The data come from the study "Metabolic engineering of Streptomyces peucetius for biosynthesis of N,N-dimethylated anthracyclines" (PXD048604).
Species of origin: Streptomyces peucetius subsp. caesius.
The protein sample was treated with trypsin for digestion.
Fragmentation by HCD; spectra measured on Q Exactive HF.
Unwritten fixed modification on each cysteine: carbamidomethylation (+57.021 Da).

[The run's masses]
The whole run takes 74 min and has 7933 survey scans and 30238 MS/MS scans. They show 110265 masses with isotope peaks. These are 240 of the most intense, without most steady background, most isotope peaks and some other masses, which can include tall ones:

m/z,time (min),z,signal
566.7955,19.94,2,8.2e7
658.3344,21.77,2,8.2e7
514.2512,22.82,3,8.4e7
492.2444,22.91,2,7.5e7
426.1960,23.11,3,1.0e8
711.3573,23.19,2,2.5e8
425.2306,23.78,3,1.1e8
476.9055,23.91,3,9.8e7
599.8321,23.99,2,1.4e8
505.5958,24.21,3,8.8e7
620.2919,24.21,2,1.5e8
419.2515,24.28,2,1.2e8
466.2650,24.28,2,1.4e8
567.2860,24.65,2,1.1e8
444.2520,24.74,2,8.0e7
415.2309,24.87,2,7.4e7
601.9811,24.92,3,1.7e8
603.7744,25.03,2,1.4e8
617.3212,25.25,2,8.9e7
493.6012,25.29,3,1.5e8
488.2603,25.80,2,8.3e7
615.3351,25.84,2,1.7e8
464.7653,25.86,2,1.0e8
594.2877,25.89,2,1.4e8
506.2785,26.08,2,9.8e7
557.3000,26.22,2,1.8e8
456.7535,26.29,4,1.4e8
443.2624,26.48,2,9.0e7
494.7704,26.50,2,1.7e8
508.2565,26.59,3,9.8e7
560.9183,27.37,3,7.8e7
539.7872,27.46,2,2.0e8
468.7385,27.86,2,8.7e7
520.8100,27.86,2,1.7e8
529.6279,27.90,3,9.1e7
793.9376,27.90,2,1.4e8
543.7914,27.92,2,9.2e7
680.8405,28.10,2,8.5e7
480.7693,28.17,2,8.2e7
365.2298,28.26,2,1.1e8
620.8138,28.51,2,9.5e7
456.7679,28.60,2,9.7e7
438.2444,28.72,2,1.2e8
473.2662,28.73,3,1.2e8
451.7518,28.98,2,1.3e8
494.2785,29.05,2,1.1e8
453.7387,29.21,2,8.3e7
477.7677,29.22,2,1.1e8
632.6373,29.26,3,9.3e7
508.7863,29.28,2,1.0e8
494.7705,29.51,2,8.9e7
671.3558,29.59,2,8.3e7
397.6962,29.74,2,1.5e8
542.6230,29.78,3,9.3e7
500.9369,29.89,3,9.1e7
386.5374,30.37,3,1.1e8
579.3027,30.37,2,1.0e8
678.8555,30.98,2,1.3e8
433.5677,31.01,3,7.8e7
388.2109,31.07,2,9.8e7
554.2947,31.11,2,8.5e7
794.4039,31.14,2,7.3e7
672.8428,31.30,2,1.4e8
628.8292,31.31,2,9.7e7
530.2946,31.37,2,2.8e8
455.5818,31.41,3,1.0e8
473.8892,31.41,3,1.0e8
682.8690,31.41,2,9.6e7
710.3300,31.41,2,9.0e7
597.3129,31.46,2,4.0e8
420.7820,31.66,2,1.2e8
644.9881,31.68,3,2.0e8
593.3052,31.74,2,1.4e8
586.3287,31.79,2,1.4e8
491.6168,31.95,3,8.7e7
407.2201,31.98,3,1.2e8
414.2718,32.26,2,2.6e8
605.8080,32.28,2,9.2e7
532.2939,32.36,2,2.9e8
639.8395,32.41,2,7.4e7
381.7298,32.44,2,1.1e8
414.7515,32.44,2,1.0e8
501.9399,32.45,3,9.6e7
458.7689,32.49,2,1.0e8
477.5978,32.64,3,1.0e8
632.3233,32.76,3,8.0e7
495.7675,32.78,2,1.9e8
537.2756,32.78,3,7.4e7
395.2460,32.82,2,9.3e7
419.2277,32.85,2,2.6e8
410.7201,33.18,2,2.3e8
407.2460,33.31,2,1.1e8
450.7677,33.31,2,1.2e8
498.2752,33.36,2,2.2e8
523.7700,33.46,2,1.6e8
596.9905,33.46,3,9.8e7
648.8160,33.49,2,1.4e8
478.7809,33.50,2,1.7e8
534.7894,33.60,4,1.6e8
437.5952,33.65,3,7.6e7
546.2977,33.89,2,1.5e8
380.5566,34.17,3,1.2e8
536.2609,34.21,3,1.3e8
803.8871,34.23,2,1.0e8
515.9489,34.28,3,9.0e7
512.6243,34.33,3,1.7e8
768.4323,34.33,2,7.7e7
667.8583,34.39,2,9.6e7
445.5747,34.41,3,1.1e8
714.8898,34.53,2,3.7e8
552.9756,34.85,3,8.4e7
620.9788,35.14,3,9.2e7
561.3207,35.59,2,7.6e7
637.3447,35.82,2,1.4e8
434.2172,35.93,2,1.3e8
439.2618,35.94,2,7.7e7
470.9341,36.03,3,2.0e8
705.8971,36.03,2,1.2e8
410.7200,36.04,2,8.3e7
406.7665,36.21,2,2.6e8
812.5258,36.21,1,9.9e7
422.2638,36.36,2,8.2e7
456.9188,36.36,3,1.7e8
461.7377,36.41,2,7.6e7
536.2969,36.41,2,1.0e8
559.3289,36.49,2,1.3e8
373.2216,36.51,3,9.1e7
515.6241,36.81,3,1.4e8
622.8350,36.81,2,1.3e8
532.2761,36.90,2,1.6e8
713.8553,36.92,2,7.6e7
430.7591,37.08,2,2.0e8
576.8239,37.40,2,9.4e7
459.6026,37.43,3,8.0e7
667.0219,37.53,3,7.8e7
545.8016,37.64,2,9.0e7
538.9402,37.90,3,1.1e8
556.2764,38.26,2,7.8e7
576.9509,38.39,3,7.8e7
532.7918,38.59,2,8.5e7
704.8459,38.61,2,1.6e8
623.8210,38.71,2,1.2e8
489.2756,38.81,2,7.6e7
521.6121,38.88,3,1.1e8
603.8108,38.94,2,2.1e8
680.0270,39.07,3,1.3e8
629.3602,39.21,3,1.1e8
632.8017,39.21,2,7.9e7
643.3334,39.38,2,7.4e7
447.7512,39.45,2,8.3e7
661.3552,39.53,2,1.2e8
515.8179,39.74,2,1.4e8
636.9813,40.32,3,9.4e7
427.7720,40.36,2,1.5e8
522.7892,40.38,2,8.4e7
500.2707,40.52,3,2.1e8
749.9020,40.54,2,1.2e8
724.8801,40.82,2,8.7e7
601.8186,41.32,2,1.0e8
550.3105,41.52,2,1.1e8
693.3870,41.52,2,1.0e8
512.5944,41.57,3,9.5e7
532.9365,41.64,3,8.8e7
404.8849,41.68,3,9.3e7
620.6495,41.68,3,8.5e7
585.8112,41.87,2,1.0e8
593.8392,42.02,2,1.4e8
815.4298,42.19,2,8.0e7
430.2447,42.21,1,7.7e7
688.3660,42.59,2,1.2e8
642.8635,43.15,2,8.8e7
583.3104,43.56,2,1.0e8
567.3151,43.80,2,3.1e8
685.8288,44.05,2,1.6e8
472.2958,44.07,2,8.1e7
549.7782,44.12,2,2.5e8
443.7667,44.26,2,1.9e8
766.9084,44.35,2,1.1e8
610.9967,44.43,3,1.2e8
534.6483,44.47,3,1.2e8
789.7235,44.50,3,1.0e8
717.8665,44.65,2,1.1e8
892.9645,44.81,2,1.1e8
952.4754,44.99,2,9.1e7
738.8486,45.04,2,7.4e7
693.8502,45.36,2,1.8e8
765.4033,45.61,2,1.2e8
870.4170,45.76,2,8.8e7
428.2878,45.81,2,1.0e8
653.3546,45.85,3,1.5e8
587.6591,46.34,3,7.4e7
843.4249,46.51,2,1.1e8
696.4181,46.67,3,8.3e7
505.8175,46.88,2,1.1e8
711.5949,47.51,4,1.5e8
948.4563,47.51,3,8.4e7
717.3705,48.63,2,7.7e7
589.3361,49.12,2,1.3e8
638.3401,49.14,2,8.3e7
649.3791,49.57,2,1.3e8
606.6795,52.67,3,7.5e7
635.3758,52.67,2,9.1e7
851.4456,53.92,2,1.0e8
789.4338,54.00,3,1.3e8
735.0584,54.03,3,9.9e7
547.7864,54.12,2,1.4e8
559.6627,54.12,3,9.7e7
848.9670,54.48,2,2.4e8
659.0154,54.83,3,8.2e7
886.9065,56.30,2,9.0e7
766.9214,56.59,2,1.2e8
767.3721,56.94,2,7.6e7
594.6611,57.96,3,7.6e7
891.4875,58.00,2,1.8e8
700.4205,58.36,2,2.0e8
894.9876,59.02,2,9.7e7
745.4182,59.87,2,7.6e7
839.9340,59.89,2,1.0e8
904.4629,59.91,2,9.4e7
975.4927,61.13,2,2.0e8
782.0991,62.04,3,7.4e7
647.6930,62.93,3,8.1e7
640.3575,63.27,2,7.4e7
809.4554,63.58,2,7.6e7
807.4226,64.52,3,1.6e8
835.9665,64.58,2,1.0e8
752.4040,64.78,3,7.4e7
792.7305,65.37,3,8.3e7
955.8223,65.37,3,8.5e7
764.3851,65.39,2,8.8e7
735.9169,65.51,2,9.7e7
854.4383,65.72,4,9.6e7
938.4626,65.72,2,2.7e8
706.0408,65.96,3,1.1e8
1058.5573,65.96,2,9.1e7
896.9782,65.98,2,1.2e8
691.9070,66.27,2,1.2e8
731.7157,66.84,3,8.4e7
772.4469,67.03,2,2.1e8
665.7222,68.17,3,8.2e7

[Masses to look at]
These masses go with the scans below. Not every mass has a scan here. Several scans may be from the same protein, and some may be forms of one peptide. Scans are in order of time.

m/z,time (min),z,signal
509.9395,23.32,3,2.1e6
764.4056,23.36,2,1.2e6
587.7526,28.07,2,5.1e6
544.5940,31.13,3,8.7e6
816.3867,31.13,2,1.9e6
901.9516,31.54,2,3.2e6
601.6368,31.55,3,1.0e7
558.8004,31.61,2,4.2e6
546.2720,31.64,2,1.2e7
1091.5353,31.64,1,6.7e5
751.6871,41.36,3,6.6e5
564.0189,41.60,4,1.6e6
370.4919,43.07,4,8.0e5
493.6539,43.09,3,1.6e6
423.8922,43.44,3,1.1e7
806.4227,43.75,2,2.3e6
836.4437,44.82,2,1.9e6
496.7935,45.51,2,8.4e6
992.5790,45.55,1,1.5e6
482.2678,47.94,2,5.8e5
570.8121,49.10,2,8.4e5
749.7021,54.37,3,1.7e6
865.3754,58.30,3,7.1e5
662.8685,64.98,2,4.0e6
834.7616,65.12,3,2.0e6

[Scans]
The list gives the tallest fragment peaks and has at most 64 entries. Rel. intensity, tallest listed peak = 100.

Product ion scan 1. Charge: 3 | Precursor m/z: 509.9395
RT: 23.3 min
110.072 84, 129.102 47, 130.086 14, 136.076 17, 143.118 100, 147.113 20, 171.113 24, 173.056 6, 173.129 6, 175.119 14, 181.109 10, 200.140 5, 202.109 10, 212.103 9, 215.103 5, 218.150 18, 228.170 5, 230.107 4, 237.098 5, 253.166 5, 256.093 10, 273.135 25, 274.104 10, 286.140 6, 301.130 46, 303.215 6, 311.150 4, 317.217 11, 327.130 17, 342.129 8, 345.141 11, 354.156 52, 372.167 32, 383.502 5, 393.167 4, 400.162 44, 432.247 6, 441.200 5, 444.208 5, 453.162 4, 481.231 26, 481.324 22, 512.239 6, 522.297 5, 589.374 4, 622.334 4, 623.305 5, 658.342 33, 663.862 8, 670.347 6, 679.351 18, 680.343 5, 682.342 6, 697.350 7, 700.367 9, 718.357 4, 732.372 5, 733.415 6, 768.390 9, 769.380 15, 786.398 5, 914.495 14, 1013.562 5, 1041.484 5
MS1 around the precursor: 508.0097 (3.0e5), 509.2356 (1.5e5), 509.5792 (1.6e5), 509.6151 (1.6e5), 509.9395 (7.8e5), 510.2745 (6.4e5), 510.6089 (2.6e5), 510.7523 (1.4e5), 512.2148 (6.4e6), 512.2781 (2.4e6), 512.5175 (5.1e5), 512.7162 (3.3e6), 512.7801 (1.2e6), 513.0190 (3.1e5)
What each peak is:
129.102	y1-18
130.086	y1-17
143.118	a2
147.113	y1
171.113	b2
200.140	y2-18
218.150	y2
256.093	DGT-18 internal
274.104	DGT internal
286.140	b3
317.217	y3
342.129	PED internal
345.141	DGTA internal
432.247	y4
441.200	PEDV internal
444.208	b5
512.239	PEDVA internal
658.342	y6
670.347	y13-18(2+)
679.351	y13(2+)
682.342	b14-18(2+)
768.390	y7-18
769.380	y7-17
786.398	y7
914.495	y8
1013.562	y9
Call: AVDGTAVKQPEDVAK (very high, 99%)

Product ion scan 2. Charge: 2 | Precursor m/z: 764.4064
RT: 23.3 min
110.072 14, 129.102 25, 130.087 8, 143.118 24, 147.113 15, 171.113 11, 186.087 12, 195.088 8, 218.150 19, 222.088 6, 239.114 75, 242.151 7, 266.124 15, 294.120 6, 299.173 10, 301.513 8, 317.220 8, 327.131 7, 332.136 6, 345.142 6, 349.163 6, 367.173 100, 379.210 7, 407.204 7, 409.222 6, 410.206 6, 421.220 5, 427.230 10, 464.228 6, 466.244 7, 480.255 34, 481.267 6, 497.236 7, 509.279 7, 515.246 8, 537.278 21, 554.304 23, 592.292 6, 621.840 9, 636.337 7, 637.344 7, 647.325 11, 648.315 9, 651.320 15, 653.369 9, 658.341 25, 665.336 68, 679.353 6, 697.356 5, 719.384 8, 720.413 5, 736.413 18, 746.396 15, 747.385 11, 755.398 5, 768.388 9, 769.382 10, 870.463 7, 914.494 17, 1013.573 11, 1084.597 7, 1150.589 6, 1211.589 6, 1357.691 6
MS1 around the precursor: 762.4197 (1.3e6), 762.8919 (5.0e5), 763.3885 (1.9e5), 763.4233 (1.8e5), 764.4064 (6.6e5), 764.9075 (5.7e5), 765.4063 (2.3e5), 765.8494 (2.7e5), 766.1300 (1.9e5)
The same neutral mass as scan 1, in a different charge state and at about the same time. The peaks in common include scan 1's b2, y1, y2, y3, y6, y8, y9 and y13(2+).
What each peak is:
129.102	y1-18
130.087	y1-17
143.118	a2
147.113	y1
171.113	b2
218.150	y2
317.220	y3
345.142	DGTA internal
497.236	b6-18
515.246	b6
621.840	y12(2+)
647.325	b13-17(2+)
658.341	y6
679.353	y13(2+)
755.398	precursor-18(2+)
768.388	y7-18
870.463	b9
914.494	y8
1013.573	y9
1084.597	y10
1211.589	b12
1357.691	y13
Call: AVDGTAVKQPEDVAK (very high, 99%)

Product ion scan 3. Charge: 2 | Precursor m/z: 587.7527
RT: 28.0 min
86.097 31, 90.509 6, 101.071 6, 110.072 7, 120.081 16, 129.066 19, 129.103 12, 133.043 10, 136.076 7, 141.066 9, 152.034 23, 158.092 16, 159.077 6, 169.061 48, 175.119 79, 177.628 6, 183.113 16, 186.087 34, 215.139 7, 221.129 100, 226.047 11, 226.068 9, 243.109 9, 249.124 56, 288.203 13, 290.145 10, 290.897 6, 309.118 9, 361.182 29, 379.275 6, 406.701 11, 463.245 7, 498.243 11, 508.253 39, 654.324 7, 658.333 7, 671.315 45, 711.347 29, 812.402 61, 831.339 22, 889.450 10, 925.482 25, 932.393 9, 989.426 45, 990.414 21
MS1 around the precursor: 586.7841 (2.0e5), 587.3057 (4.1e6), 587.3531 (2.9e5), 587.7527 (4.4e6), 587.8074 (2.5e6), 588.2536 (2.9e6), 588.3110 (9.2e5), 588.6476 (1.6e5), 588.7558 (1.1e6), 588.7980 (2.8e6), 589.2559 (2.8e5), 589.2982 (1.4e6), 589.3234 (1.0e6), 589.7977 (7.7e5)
What each peak is:
101.071	immonium Q
120.081	immonium F
133.043	immonium C(cam)
136.076	immonium Y
141.066	GT-18 internal
158.092	a2
159.077	GT internal
169.061	b2-17
175.119	y1
186.087	b2
243.109	b3
290.145	y2
361.182	y3
508.253	y4
671.315	y5
831.339	y6
932.393	y7
Call: GQGTCYFADR (very high, 99%)

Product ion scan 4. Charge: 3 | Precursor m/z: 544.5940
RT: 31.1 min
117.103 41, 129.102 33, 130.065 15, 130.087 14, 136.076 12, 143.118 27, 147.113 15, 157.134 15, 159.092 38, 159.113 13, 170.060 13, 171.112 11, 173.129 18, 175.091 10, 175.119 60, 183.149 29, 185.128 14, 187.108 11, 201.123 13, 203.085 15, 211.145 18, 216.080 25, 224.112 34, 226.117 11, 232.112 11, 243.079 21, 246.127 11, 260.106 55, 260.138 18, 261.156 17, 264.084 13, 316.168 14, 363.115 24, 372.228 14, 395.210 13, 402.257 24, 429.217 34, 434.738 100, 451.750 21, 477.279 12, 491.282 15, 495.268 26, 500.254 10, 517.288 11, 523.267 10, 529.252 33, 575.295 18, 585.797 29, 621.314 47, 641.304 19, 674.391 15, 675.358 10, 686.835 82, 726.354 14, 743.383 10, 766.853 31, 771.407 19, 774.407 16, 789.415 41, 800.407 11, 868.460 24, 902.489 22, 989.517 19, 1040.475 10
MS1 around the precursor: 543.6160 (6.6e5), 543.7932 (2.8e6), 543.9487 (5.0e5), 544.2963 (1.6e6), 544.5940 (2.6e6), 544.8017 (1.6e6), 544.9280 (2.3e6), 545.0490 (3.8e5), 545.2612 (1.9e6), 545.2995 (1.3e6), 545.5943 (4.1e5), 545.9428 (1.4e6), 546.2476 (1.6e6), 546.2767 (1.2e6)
What each peak is:
175.119	y1
232.112	a2
260.106	b2
316.168	MAI internal
363.115	CMA internal
402.257	y3
429.217	y7(2+)
500.254	y4-17
517.288	y4
529.252	y9(2+)
585.797	y10(2+)
621.314	y11(2+)
686.835	y12(2+)
726.354	y6-17
743.383	y6
766.853	y13(2+)
1040.475	y9-17
Call: VCMAIAENPEDARR (very high, 99%)

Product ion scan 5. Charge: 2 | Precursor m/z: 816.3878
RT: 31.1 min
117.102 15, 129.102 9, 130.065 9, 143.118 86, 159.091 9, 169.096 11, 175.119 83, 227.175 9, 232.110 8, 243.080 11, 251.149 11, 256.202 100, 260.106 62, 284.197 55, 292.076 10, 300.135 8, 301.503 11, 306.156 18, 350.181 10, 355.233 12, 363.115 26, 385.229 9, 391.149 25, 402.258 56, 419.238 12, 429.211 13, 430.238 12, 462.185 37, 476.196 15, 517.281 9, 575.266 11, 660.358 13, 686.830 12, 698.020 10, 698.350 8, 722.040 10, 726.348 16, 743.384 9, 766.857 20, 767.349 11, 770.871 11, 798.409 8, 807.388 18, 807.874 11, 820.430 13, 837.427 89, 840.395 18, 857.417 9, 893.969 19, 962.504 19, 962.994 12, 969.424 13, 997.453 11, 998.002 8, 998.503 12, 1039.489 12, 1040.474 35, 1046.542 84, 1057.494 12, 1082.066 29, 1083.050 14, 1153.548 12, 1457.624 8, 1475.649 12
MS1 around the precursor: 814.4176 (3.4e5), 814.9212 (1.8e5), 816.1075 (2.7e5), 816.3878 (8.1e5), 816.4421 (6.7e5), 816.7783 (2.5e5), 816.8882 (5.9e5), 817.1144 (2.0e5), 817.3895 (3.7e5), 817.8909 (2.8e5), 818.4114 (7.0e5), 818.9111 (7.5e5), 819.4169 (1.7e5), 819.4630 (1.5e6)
Same neutral mass as scan 4, at another charge and at about the same time. Shared peaks include scan 4's b2, y1, y3, y4, y6, y7(2+), y12(2+) and y13(2+).
What each peak is:
175.119	y1
232.110	a2
260.106	b2
363.115	CMA internal
385.229	y3-17
391.149	b3
402.258	y3
429.211	y7(2+)
462.185	b4
476.196	CMAI internal
517.281	y4
575.266	b5
686.830	y12(2+)
726.348	y6-17
743.384	y6
766.857	y13(2+)
807.388	precursor-18(2+)
807.874	precursor-17(2+)
840.395	y7-17
857.417	y7
969.424	b9-17
1039.489	y9-18
1040.474	y9-17
1057.494	y9
1153.548	y10-17
1457.624	b13
Call: VCMAIAENPEDARR (very high, 99%)

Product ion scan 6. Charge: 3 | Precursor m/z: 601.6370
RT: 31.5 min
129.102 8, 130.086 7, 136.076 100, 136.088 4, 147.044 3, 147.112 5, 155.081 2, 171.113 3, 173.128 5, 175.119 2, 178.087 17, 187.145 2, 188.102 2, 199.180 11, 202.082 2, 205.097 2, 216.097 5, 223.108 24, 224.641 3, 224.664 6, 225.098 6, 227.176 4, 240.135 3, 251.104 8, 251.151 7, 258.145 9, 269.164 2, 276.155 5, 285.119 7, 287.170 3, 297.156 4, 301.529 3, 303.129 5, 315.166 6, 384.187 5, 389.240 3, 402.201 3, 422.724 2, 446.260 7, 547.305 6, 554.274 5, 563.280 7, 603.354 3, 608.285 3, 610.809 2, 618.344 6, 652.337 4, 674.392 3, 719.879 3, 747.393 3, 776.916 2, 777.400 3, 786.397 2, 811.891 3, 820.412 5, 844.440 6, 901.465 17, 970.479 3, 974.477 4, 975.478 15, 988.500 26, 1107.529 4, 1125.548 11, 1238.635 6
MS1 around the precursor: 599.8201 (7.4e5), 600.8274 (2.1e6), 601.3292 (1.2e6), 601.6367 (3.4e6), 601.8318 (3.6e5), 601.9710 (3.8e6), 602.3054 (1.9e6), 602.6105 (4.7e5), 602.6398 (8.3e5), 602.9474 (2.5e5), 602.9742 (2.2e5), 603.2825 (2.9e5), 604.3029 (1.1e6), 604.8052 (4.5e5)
What each peak is:
129.102	y1-18
130.086	y1-17
136.076	immonium Y
147.112	y1
155.081	GP internal
171.113	GL internal
188.102	NT-28 internal
202.082	SN internal
216.097	NT internal
223.108	a2
225.098	HS internal
251.104	b2
251.151	LH internal
258.145	y2-18
276.155	y2
285.119	SNT-18 internal
297.156	NTV-18 internal
303.129	SNT internal
315.166	NTV internal
389.240	y3
402.201	SNTV internal
422.724	y8(2+)
446.260	y4
547.305	y5
554.274	y11-18(2+)
563.280	y11(2+)
610.809	y12-18(2+)
618.344	y6
719.879	y14(2+)
747.393	y7
820.412	y16(2+)
844.440	y8
901.465	y9
970.479	y10-18
988.500	y10
1107.529	y11-18
1125.548	y11
1238.635	y12
Call: YSNTVLHSGPEATGLEK (very high, 99%)

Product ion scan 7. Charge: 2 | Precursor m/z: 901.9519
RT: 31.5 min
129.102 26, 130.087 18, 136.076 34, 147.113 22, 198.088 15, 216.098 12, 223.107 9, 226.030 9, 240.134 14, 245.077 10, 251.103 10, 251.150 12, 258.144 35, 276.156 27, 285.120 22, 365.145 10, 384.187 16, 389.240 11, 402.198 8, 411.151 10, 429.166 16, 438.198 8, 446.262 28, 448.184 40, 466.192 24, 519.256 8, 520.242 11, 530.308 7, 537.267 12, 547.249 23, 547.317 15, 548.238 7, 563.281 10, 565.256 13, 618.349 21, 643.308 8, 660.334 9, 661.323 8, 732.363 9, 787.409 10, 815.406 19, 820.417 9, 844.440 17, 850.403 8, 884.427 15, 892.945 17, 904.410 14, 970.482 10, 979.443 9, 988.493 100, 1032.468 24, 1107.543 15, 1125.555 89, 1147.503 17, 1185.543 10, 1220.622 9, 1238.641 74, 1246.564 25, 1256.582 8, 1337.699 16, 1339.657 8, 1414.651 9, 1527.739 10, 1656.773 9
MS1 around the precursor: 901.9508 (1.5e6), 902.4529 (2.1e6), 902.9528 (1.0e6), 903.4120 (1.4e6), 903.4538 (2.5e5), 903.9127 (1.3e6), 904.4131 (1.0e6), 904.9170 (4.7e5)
The same neutral mass as scan 6, in a different charge state and at about the same time. The peaks in common include that scan's y5, y6, y8, y10, y11, y11(2+), y12 and y16(2+).
What each peak is:
129.102	y1-18
130.087	y1-17
136.076	immonium Y
147.113	y1
198.088	NT-18 internal
216.098	NT internal
223.107	a2
251.103	b2
251.150	LH internal
258.144	y2-18
276.156	y2
365.145	b3
389.240	y3
402.198	SNTV internal
438.198	a4
446.262	y4
448.184	b4-18
466.192	b4
520.242	b10-17(2+)
537.267	a5
547.249	b5-18
547.317	y5
548.238	b5-17
563.281	y11(2+)
565.256	b5
618.349	y6
660.334	b6-18
661.323	b6-17
787.409	a7
815.406	b7
820.417	y16(2+)
844.440	y8
884.427	b8-18
892.945	precursor-18(2+)
970.482	y10-18
988.493	y10
1107.543	y11-18
1125.555	y11
1185.543	b11
1220.622	y12-18
1238.641	y12
1256.582	b12
1337.699	y13
1414.651	b14
1527.739	b15
1656.773	b16
Call: YSNTVLHSGPEATGLEK (very high, 99%)

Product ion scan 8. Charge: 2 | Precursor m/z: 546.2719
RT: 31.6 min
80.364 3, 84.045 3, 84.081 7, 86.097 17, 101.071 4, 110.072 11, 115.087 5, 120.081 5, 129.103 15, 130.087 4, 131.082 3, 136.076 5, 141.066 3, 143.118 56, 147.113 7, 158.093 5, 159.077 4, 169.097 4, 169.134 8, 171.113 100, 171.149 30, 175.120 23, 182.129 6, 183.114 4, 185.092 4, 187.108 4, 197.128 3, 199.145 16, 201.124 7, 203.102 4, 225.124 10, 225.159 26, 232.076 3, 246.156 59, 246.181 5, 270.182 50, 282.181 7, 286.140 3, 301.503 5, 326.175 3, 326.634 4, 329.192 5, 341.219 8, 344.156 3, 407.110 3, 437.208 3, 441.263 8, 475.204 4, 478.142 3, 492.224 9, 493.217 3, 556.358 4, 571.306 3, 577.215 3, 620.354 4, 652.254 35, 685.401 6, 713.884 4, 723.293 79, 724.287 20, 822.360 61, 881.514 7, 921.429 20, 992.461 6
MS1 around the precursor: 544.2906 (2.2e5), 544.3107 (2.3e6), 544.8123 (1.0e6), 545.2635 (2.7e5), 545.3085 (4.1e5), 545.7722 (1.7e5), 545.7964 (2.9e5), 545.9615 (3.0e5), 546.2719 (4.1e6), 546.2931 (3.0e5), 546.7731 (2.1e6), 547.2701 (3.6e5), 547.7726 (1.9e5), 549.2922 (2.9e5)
What each peak is:
143.118	a2
158.093	y1-17
171.113	b2
171.149	VV-28 internal
175.120	y1
199.145	VV internal
232.076	AC internal
246.156	y2
270.182	b3
326.634	y5(2+)
341.219	AVVA internal
344.156	y3-17
478.142	ACMD internal
492.224	y4
652.254	y5
723.293	y6
822.360	y7
921.429	y8
992.461	y9
Call: VAVVACMDAR (very high, 99%)

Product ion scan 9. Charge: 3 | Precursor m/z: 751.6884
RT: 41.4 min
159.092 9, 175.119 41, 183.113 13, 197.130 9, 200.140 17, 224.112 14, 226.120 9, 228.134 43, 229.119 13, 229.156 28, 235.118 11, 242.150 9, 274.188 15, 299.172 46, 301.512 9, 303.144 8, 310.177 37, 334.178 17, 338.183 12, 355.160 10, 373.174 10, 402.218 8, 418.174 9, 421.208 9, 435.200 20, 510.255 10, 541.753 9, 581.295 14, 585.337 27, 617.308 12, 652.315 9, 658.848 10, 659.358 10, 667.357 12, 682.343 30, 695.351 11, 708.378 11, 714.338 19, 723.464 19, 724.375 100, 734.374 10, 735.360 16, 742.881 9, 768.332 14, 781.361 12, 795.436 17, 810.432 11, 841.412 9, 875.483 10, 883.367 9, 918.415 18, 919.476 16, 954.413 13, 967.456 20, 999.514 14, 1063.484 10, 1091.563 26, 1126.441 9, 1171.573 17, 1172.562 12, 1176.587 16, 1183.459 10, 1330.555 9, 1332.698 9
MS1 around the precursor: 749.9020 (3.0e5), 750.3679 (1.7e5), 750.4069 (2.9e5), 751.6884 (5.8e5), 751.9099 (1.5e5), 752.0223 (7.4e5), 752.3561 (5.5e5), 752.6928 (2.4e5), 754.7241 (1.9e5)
What each peak is:
183.113	b2-17
200.140	b2
310.177	y2
421.208	y3-18
510.255	y4
541.753	b9(2+)
581.295	y5
682.343	y6
795.436	y7
967.456	b8
999.514	y9
1171.573	y11
Call: KAFDRYDADGDGFITAAEYK (high, 90%)

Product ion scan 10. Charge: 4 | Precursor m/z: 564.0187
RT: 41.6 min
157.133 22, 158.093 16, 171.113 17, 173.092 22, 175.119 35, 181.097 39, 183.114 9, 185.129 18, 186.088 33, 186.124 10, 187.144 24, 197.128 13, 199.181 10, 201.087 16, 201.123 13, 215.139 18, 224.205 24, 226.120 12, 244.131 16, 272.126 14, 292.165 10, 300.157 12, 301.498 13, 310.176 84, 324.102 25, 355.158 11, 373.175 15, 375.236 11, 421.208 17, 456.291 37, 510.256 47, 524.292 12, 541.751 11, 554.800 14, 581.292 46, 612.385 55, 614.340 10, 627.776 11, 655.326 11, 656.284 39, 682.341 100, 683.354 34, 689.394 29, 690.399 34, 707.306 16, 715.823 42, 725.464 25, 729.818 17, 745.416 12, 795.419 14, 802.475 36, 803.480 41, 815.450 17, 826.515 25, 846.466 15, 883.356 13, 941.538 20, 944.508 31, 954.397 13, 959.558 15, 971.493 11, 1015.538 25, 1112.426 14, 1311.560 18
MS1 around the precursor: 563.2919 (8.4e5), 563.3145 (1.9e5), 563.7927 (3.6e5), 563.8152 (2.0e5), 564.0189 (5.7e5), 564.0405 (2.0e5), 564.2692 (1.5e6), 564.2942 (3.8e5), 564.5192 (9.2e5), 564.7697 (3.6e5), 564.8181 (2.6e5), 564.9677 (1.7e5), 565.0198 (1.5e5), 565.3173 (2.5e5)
Same neutral mass as scan 9, at another charge and at about the same time. Shared peaks include scan 9's b9(2+), y2, y4, y5, y6 and y7.
What each peak is:
183.114	b2-17
226.120	TAA-18 internal
244.131	TAA internal
272.126	AAE internal
292.165	y2-18
310.176	y2
421.208	y3-18
510.256	y4
541.751	b9(2+)
581.292	y5
627.776	b11(2+)
656.284	b12(2+)
682.341	y6
729.818	b13(2+)
795.419	y7
1311.560	b12
Call: KAFDRYDADGDGFITAAEYK (high, 90%)

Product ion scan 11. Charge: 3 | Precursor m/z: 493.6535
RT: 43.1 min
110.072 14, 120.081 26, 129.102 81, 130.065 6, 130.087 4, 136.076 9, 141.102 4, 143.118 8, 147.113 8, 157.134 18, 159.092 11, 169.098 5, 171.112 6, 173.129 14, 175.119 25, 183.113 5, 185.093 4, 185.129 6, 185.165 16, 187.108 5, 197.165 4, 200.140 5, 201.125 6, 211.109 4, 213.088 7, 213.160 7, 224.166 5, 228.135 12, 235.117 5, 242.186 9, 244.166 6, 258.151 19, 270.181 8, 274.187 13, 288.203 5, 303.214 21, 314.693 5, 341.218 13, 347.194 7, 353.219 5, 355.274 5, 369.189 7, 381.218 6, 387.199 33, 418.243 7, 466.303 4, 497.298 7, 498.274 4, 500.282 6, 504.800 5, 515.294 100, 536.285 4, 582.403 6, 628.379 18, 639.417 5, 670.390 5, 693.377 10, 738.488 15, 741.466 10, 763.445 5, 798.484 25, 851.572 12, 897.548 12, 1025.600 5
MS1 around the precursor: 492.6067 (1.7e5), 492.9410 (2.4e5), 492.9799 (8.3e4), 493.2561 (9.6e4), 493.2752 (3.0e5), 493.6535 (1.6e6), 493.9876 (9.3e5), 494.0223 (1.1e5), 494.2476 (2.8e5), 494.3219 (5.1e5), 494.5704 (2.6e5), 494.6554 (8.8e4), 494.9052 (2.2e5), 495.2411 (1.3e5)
What each peak is:
129.102	y1-18
130.087	y1-17
147.113	y1
242.186	b2
258.151	y4(2+)
270.181	VGL internal
303.214	y2
314.693	y5(2+)
341.218	LVQ internal
355.274	b3
369.189	PDR internal
418.243	y3
504.800	y9-17(2+)
515.294	y4
582.403	b5
628.379	y5
738.488	b7
741.466	y6
798.484	y7
851.572	b8
897.548	y8
Call: LKLVQVGLLPDRK (very high, 99%)

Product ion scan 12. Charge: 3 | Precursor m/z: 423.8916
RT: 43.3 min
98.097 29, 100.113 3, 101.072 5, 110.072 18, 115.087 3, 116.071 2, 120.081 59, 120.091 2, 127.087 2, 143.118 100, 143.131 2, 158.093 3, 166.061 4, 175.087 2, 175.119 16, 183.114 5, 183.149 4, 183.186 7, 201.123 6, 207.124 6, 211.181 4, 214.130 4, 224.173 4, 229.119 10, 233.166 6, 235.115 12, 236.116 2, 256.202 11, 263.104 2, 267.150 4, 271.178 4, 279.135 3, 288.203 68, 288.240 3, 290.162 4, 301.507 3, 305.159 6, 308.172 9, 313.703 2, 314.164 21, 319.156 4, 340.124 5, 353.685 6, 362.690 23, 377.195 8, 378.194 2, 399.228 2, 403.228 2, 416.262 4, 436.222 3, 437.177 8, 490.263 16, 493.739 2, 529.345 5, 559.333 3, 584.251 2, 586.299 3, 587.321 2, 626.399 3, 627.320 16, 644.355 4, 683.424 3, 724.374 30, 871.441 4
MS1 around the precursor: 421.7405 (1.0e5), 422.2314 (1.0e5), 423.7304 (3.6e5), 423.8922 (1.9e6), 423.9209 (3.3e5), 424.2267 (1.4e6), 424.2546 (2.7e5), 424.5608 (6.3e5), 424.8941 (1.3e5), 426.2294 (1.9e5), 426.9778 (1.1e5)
What each peak is: none made
Call: unassigned
Several fragments fit a peptide of similar m/z: GRYPLGPLQLR, 3+, precursor 423.92. Ions: y1 175.119, b2 214.130, y2 288.203, b3 377.195, y3 416.262, y4 529.345, y5 626.399, b6 644.355, y6 683.424

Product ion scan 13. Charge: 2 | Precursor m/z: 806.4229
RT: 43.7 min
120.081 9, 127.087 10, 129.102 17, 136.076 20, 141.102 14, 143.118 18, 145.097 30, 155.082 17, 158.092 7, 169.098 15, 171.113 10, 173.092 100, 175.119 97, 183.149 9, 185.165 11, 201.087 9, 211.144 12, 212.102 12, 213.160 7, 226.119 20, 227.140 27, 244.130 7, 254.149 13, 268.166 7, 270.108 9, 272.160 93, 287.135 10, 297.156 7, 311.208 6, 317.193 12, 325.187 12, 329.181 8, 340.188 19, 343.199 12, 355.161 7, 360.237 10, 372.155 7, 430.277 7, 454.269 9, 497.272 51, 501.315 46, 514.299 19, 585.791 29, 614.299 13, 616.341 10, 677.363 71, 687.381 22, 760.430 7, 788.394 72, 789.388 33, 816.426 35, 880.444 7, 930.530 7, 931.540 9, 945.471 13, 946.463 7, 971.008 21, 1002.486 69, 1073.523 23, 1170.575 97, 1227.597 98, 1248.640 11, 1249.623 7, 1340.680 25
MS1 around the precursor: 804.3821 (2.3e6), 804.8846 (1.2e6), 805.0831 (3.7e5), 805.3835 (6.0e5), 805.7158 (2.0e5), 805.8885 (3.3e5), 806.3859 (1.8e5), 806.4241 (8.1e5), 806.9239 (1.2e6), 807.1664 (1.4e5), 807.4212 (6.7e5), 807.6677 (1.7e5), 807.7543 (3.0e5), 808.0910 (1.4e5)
What each peak is:
141.102	PA-28 internal
143.118	AV-28 internal
145.097	a2
155.082	b2-18
158.092	y1-17
169.098	PA internal
171.113	AV internal
173.092	b2
175.119	y1
185.165	VL-28 internal
201.087	EA internal
213.160	VL internal
226.119	GPA internal
254.149	b3-18
268.166	LGP internal
272.160	b3
317.193	y3
355.161	PAGE internal
430.277	y4
501.315	y5
585.791	y12(2+)
614.299	y13(2+)
616.341	y6
687.381	y7
816.426	y8
945.471	y9
1002.486	y10
1073.523	y11
1170.575	y12
1227.597	y13
1340.680	y14
Call: TAVLGPAGEEADALAAR (very high, 99%)

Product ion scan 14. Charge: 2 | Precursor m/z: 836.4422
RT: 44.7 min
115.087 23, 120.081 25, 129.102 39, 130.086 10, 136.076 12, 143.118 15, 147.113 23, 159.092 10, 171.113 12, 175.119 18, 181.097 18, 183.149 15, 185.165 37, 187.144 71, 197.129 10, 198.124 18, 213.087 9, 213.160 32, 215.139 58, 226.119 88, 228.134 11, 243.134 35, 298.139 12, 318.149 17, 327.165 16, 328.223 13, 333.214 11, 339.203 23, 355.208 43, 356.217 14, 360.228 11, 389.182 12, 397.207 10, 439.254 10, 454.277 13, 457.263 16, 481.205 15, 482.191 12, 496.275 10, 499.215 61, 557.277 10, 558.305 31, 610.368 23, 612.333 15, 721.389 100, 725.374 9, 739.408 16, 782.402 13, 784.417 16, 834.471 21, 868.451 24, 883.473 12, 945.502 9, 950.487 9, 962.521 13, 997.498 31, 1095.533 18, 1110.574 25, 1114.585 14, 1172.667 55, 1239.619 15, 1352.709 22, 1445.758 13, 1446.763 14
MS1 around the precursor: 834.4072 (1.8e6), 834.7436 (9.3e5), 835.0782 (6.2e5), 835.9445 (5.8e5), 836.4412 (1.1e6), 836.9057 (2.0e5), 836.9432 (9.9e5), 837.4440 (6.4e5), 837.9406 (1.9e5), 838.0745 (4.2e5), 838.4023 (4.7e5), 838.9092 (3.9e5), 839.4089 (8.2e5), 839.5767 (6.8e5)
What each peak is:
129.102	y1-18
130.086	y1-17
143.118	a2
147.113	y1
159.092	immonium W
171.113	b2
558.305	y5
1114.585	y11
Call: VAEEKADSLGLPGWAK selected as M+1 (low, 45%); alternatively APGTDGATAAALRRTDK (very low, 10%)

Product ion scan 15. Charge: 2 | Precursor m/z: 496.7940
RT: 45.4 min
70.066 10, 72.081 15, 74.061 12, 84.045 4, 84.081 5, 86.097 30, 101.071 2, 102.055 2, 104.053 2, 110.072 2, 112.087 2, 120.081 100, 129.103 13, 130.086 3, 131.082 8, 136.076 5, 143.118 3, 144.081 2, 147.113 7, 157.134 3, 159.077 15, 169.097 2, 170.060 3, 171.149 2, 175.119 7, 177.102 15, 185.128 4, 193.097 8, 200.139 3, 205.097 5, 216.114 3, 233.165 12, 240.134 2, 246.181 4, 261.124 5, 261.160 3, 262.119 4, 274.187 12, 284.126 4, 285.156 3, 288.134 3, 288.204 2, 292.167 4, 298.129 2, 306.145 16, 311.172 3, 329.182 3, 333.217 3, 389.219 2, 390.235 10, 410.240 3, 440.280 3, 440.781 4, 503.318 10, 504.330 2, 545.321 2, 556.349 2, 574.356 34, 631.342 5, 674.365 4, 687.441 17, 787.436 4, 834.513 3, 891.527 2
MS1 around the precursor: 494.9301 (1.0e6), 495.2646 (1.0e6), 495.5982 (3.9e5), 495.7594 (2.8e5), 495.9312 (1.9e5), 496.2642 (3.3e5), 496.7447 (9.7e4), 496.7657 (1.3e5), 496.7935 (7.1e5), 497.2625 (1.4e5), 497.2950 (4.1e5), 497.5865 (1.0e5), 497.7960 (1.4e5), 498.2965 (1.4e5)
What each peak is:
72.081	immonium V
74.061	a1
84.081	immonium K-17
86.097	immonium L/I
120.081	immonium F
129.103	y1-18
130.086	y1-17
131.082	a2
147.113	y1
157.134	IA-28 internal
159.077	b2
177.102	GF-28 internal
185.128	IA internal
205.097	GF internal
233.165	FI-28 internal
246.181	y2
261.160	FI internal
288.134	b3-18
306.145	b3
329.182	ALGS internal
333.217	y3
389.219	GFIA internal
390.235	y4
503.318	y5
556.349	y6-18
574.356	y6
687.441	y7
834.513	y8
891.527	y9
Call: TGFIALGSVK (very high, 99%)

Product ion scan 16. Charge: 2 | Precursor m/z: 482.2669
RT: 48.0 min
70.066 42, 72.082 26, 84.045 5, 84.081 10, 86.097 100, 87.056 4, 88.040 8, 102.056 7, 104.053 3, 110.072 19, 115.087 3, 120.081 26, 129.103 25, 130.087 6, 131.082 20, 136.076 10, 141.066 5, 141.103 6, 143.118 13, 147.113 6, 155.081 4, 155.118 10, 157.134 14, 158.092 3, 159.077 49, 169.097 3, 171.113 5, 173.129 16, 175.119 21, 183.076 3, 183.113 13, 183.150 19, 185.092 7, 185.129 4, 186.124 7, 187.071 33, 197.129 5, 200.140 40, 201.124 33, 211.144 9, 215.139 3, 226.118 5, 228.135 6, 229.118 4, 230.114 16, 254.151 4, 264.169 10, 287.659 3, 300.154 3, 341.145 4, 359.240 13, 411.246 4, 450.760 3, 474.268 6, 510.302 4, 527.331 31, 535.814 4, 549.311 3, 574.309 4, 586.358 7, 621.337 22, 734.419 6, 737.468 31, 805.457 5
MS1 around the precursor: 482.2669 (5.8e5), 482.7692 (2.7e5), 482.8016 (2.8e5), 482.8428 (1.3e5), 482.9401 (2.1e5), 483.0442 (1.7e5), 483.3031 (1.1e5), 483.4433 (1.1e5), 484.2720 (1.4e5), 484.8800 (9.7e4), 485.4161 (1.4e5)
What each peak is:
86.097	immonium L/I
88.040	immonium D
120.081	immonium F
131.082	a2
141.066	b2-18
158.092	y1-17
159.077	b2
175.119	y1
230.114	b3
300.154	DAL internal
359.240	y3
474.268	y4
621.337	y5
734.419	y6
805.457	y7
Call: SAAIFDALR (very high, 99%)

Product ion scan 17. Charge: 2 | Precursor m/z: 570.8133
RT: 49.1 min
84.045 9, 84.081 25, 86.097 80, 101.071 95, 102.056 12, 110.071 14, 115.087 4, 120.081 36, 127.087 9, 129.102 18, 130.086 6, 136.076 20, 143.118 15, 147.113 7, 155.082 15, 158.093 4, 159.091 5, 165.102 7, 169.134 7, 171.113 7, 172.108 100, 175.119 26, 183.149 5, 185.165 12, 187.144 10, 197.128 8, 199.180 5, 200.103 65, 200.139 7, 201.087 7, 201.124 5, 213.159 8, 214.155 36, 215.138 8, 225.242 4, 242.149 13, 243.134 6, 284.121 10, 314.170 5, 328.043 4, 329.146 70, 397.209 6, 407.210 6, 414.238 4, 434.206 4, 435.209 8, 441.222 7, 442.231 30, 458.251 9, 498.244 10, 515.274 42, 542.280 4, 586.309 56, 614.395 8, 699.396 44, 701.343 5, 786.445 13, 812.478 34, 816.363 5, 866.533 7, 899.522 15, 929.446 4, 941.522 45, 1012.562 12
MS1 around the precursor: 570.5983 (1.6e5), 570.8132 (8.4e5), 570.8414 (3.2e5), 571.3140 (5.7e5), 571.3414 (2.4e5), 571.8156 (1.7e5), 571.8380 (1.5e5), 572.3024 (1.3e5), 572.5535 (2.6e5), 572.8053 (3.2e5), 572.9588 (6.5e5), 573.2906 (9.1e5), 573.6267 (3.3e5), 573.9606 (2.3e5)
What each peak is: none made
Call: no confident match

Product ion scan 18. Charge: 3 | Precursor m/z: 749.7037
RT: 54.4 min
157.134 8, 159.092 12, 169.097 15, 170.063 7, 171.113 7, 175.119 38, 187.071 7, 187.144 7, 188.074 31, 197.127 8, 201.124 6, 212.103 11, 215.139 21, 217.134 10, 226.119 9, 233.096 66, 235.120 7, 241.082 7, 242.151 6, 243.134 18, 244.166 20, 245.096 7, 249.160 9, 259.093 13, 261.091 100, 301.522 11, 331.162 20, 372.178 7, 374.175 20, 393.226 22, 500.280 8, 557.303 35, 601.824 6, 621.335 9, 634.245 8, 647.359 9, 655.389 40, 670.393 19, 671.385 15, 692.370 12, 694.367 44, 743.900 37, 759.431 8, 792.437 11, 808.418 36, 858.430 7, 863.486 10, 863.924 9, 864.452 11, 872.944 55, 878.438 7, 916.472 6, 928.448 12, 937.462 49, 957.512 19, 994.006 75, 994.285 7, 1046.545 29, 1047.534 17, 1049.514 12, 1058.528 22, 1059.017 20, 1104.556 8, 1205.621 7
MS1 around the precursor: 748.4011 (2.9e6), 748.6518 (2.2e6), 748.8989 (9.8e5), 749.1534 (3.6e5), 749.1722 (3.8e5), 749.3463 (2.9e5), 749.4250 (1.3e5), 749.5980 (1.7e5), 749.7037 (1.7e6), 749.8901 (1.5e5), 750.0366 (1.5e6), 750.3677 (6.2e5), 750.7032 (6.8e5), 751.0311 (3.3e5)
What each peak is:
159.092	immonium W
169.097	PA internal
171.113	AV internal
175.119	y1
215.139	EL-28 internal
233.096	a2
241.082	EE-18 internal
243.134	EL internal
259.093	EE internal
261.091	b2
372.178	ELE internal
374.175	b3
393.226	y3
601.824	y10(2+)
621.335	y5
692.370	y6
694.367	y12(2+)
743.900	y13(2+)
808.418	y14(2+)
872.944	y15(2+)
928.448	y16-18(2+)
937.462	y16(2+)
994.006	y17(2+)
1046.545	y9
1049.514	y18-18(2+)
1058.528	y18(2+)
Call: MELEEEVGQRPAWAVEAFR (very high, 99%)

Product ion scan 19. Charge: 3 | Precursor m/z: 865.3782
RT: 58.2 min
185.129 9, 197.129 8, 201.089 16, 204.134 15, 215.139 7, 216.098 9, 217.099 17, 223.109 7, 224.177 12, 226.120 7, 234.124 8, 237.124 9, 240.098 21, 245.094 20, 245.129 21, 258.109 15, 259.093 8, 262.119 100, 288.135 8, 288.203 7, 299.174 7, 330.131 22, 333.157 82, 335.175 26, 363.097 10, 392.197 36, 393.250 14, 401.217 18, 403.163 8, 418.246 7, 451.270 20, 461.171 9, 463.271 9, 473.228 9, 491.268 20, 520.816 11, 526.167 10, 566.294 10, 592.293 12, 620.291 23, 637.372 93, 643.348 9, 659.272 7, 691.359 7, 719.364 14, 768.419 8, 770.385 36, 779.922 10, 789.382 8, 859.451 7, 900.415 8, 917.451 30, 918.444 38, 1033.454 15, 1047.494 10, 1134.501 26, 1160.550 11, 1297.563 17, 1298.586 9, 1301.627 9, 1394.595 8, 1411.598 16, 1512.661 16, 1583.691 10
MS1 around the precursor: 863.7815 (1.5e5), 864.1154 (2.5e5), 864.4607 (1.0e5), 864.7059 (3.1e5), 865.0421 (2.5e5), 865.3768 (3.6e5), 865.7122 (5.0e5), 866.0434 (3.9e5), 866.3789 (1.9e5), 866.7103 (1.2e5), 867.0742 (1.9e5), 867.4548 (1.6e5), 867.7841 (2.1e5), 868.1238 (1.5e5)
What each peak is:
240.098	b2-18
258.109	b2
288.203	y2
403.163	b3-18
451.270	y3
566.294	y4
770.385	y6
917.451	y7
1160.550	y9
Call: EQYSCDITYGTNNEFGFDYLR selected as M+2 (high, 90%)

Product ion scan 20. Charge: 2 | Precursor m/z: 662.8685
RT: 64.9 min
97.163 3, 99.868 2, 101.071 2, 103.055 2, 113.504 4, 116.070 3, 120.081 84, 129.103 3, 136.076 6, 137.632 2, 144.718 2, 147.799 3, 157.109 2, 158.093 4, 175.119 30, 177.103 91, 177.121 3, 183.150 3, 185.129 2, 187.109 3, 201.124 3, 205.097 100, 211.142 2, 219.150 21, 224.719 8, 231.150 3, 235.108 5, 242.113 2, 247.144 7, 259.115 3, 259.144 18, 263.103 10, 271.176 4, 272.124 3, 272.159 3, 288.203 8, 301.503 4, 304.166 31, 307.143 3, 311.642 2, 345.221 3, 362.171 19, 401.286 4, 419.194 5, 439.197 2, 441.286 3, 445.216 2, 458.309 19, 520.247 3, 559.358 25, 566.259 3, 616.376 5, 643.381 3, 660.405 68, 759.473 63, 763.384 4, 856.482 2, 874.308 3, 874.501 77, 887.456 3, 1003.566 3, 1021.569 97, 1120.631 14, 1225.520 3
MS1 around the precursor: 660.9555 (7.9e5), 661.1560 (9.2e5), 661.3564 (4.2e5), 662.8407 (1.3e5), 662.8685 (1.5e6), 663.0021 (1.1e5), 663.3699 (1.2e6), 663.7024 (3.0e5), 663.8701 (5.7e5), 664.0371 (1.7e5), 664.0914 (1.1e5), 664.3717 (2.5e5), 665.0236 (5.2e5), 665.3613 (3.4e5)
What each peak is:
120.081	immonium F
157.109	y1-18
158.093	y1-17
175.119	y1
177.103	a2
201.124	VT internal
205.097	b2
219.150	FV-28 internal
235.108	FD-28 internal
247.144	FV internal
263.103	FD internal
271.176	y2-17
272.159	TGL internal
288.203	y2
304.166	b3
362.171	VFD internal
401.286	y3
441.286	y4-17
458.309	y4
559.358	y5
566.259	b5
643.381	y6-17
660.405	y6
759.473	y7
856.482	y8-18
874.501	y8
1003.566	y9-18
1021.569	y9
1120.631	y10
Call: GFVFDVTTGLLR (very high, 99%)

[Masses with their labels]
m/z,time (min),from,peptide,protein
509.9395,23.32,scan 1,AVDGTAVKQPEDVAK,-
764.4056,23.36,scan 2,AVDGTAVKQPEDVAK,-
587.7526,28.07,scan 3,GQGTCYFADR,AIM24 family protein (A0ABY6IL95)
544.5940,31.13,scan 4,VCMAIAENPEDARR,-
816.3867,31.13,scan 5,VCMAIAENPEDARR,-
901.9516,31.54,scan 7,YSNTVLHSGPEATGLEK,-
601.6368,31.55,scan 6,YSNTVLHSGPEATGLEK,-
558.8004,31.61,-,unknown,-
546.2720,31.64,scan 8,VAVVACMDAR,carbonic anhydrase (A0ABY6I4G2)
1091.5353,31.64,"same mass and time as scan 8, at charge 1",VAVVACMDAR,carbonic anhydrase (A0ABY6I4G2)
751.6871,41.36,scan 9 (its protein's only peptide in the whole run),KAFDRYDADGDGFITAAEYK,EF-hand domain-containing protein (A0ABY6IF22) (rests on one peptide)
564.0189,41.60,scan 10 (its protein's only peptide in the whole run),KAFDRYDADGDGFITAAEYK,EF-hand domain-containing protein (A0ABY6IF22) (rests on one peptide)
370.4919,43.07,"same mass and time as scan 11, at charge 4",LKLVQVGLLPDRK,-
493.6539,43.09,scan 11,LKLVQVGLLPDRK,-
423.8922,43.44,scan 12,unknown,-
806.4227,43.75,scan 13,TAVLGPAGEEADALAAR,-
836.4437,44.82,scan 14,VAEEKADSLGLPGWAK selected as M+1 (only a guess),-
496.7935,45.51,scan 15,TGFIALGSVK,-
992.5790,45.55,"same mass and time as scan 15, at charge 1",TGFIALGSVK,-
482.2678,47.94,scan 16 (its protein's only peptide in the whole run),SAAIFDALR,MarR family winged helix-turn-helix transcriptional regulator (A0ABY6IAF5) (rests on one peptide)
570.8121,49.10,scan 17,unknown,-
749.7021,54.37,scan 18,MELEEEVGQRPAWAVEAFR,carbonic anhydrase (A0ABY6I4G2)
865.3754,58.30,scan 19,EQYSCDITYGTNNEFGFDYLR selected as M+2,-
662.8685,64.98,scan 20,GFVFDVTTGLLR,carbonic anhydrase (A0ABY6I4G2)
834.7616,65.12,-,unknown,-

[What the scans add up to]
- Scans 8, 18 and 20: 3 peptides of carbonic anhydrase (OGH68_09140, A0ABY6I4G2). These scans cover residues 47-56, 119-137 and 164-175 of its 181 residues.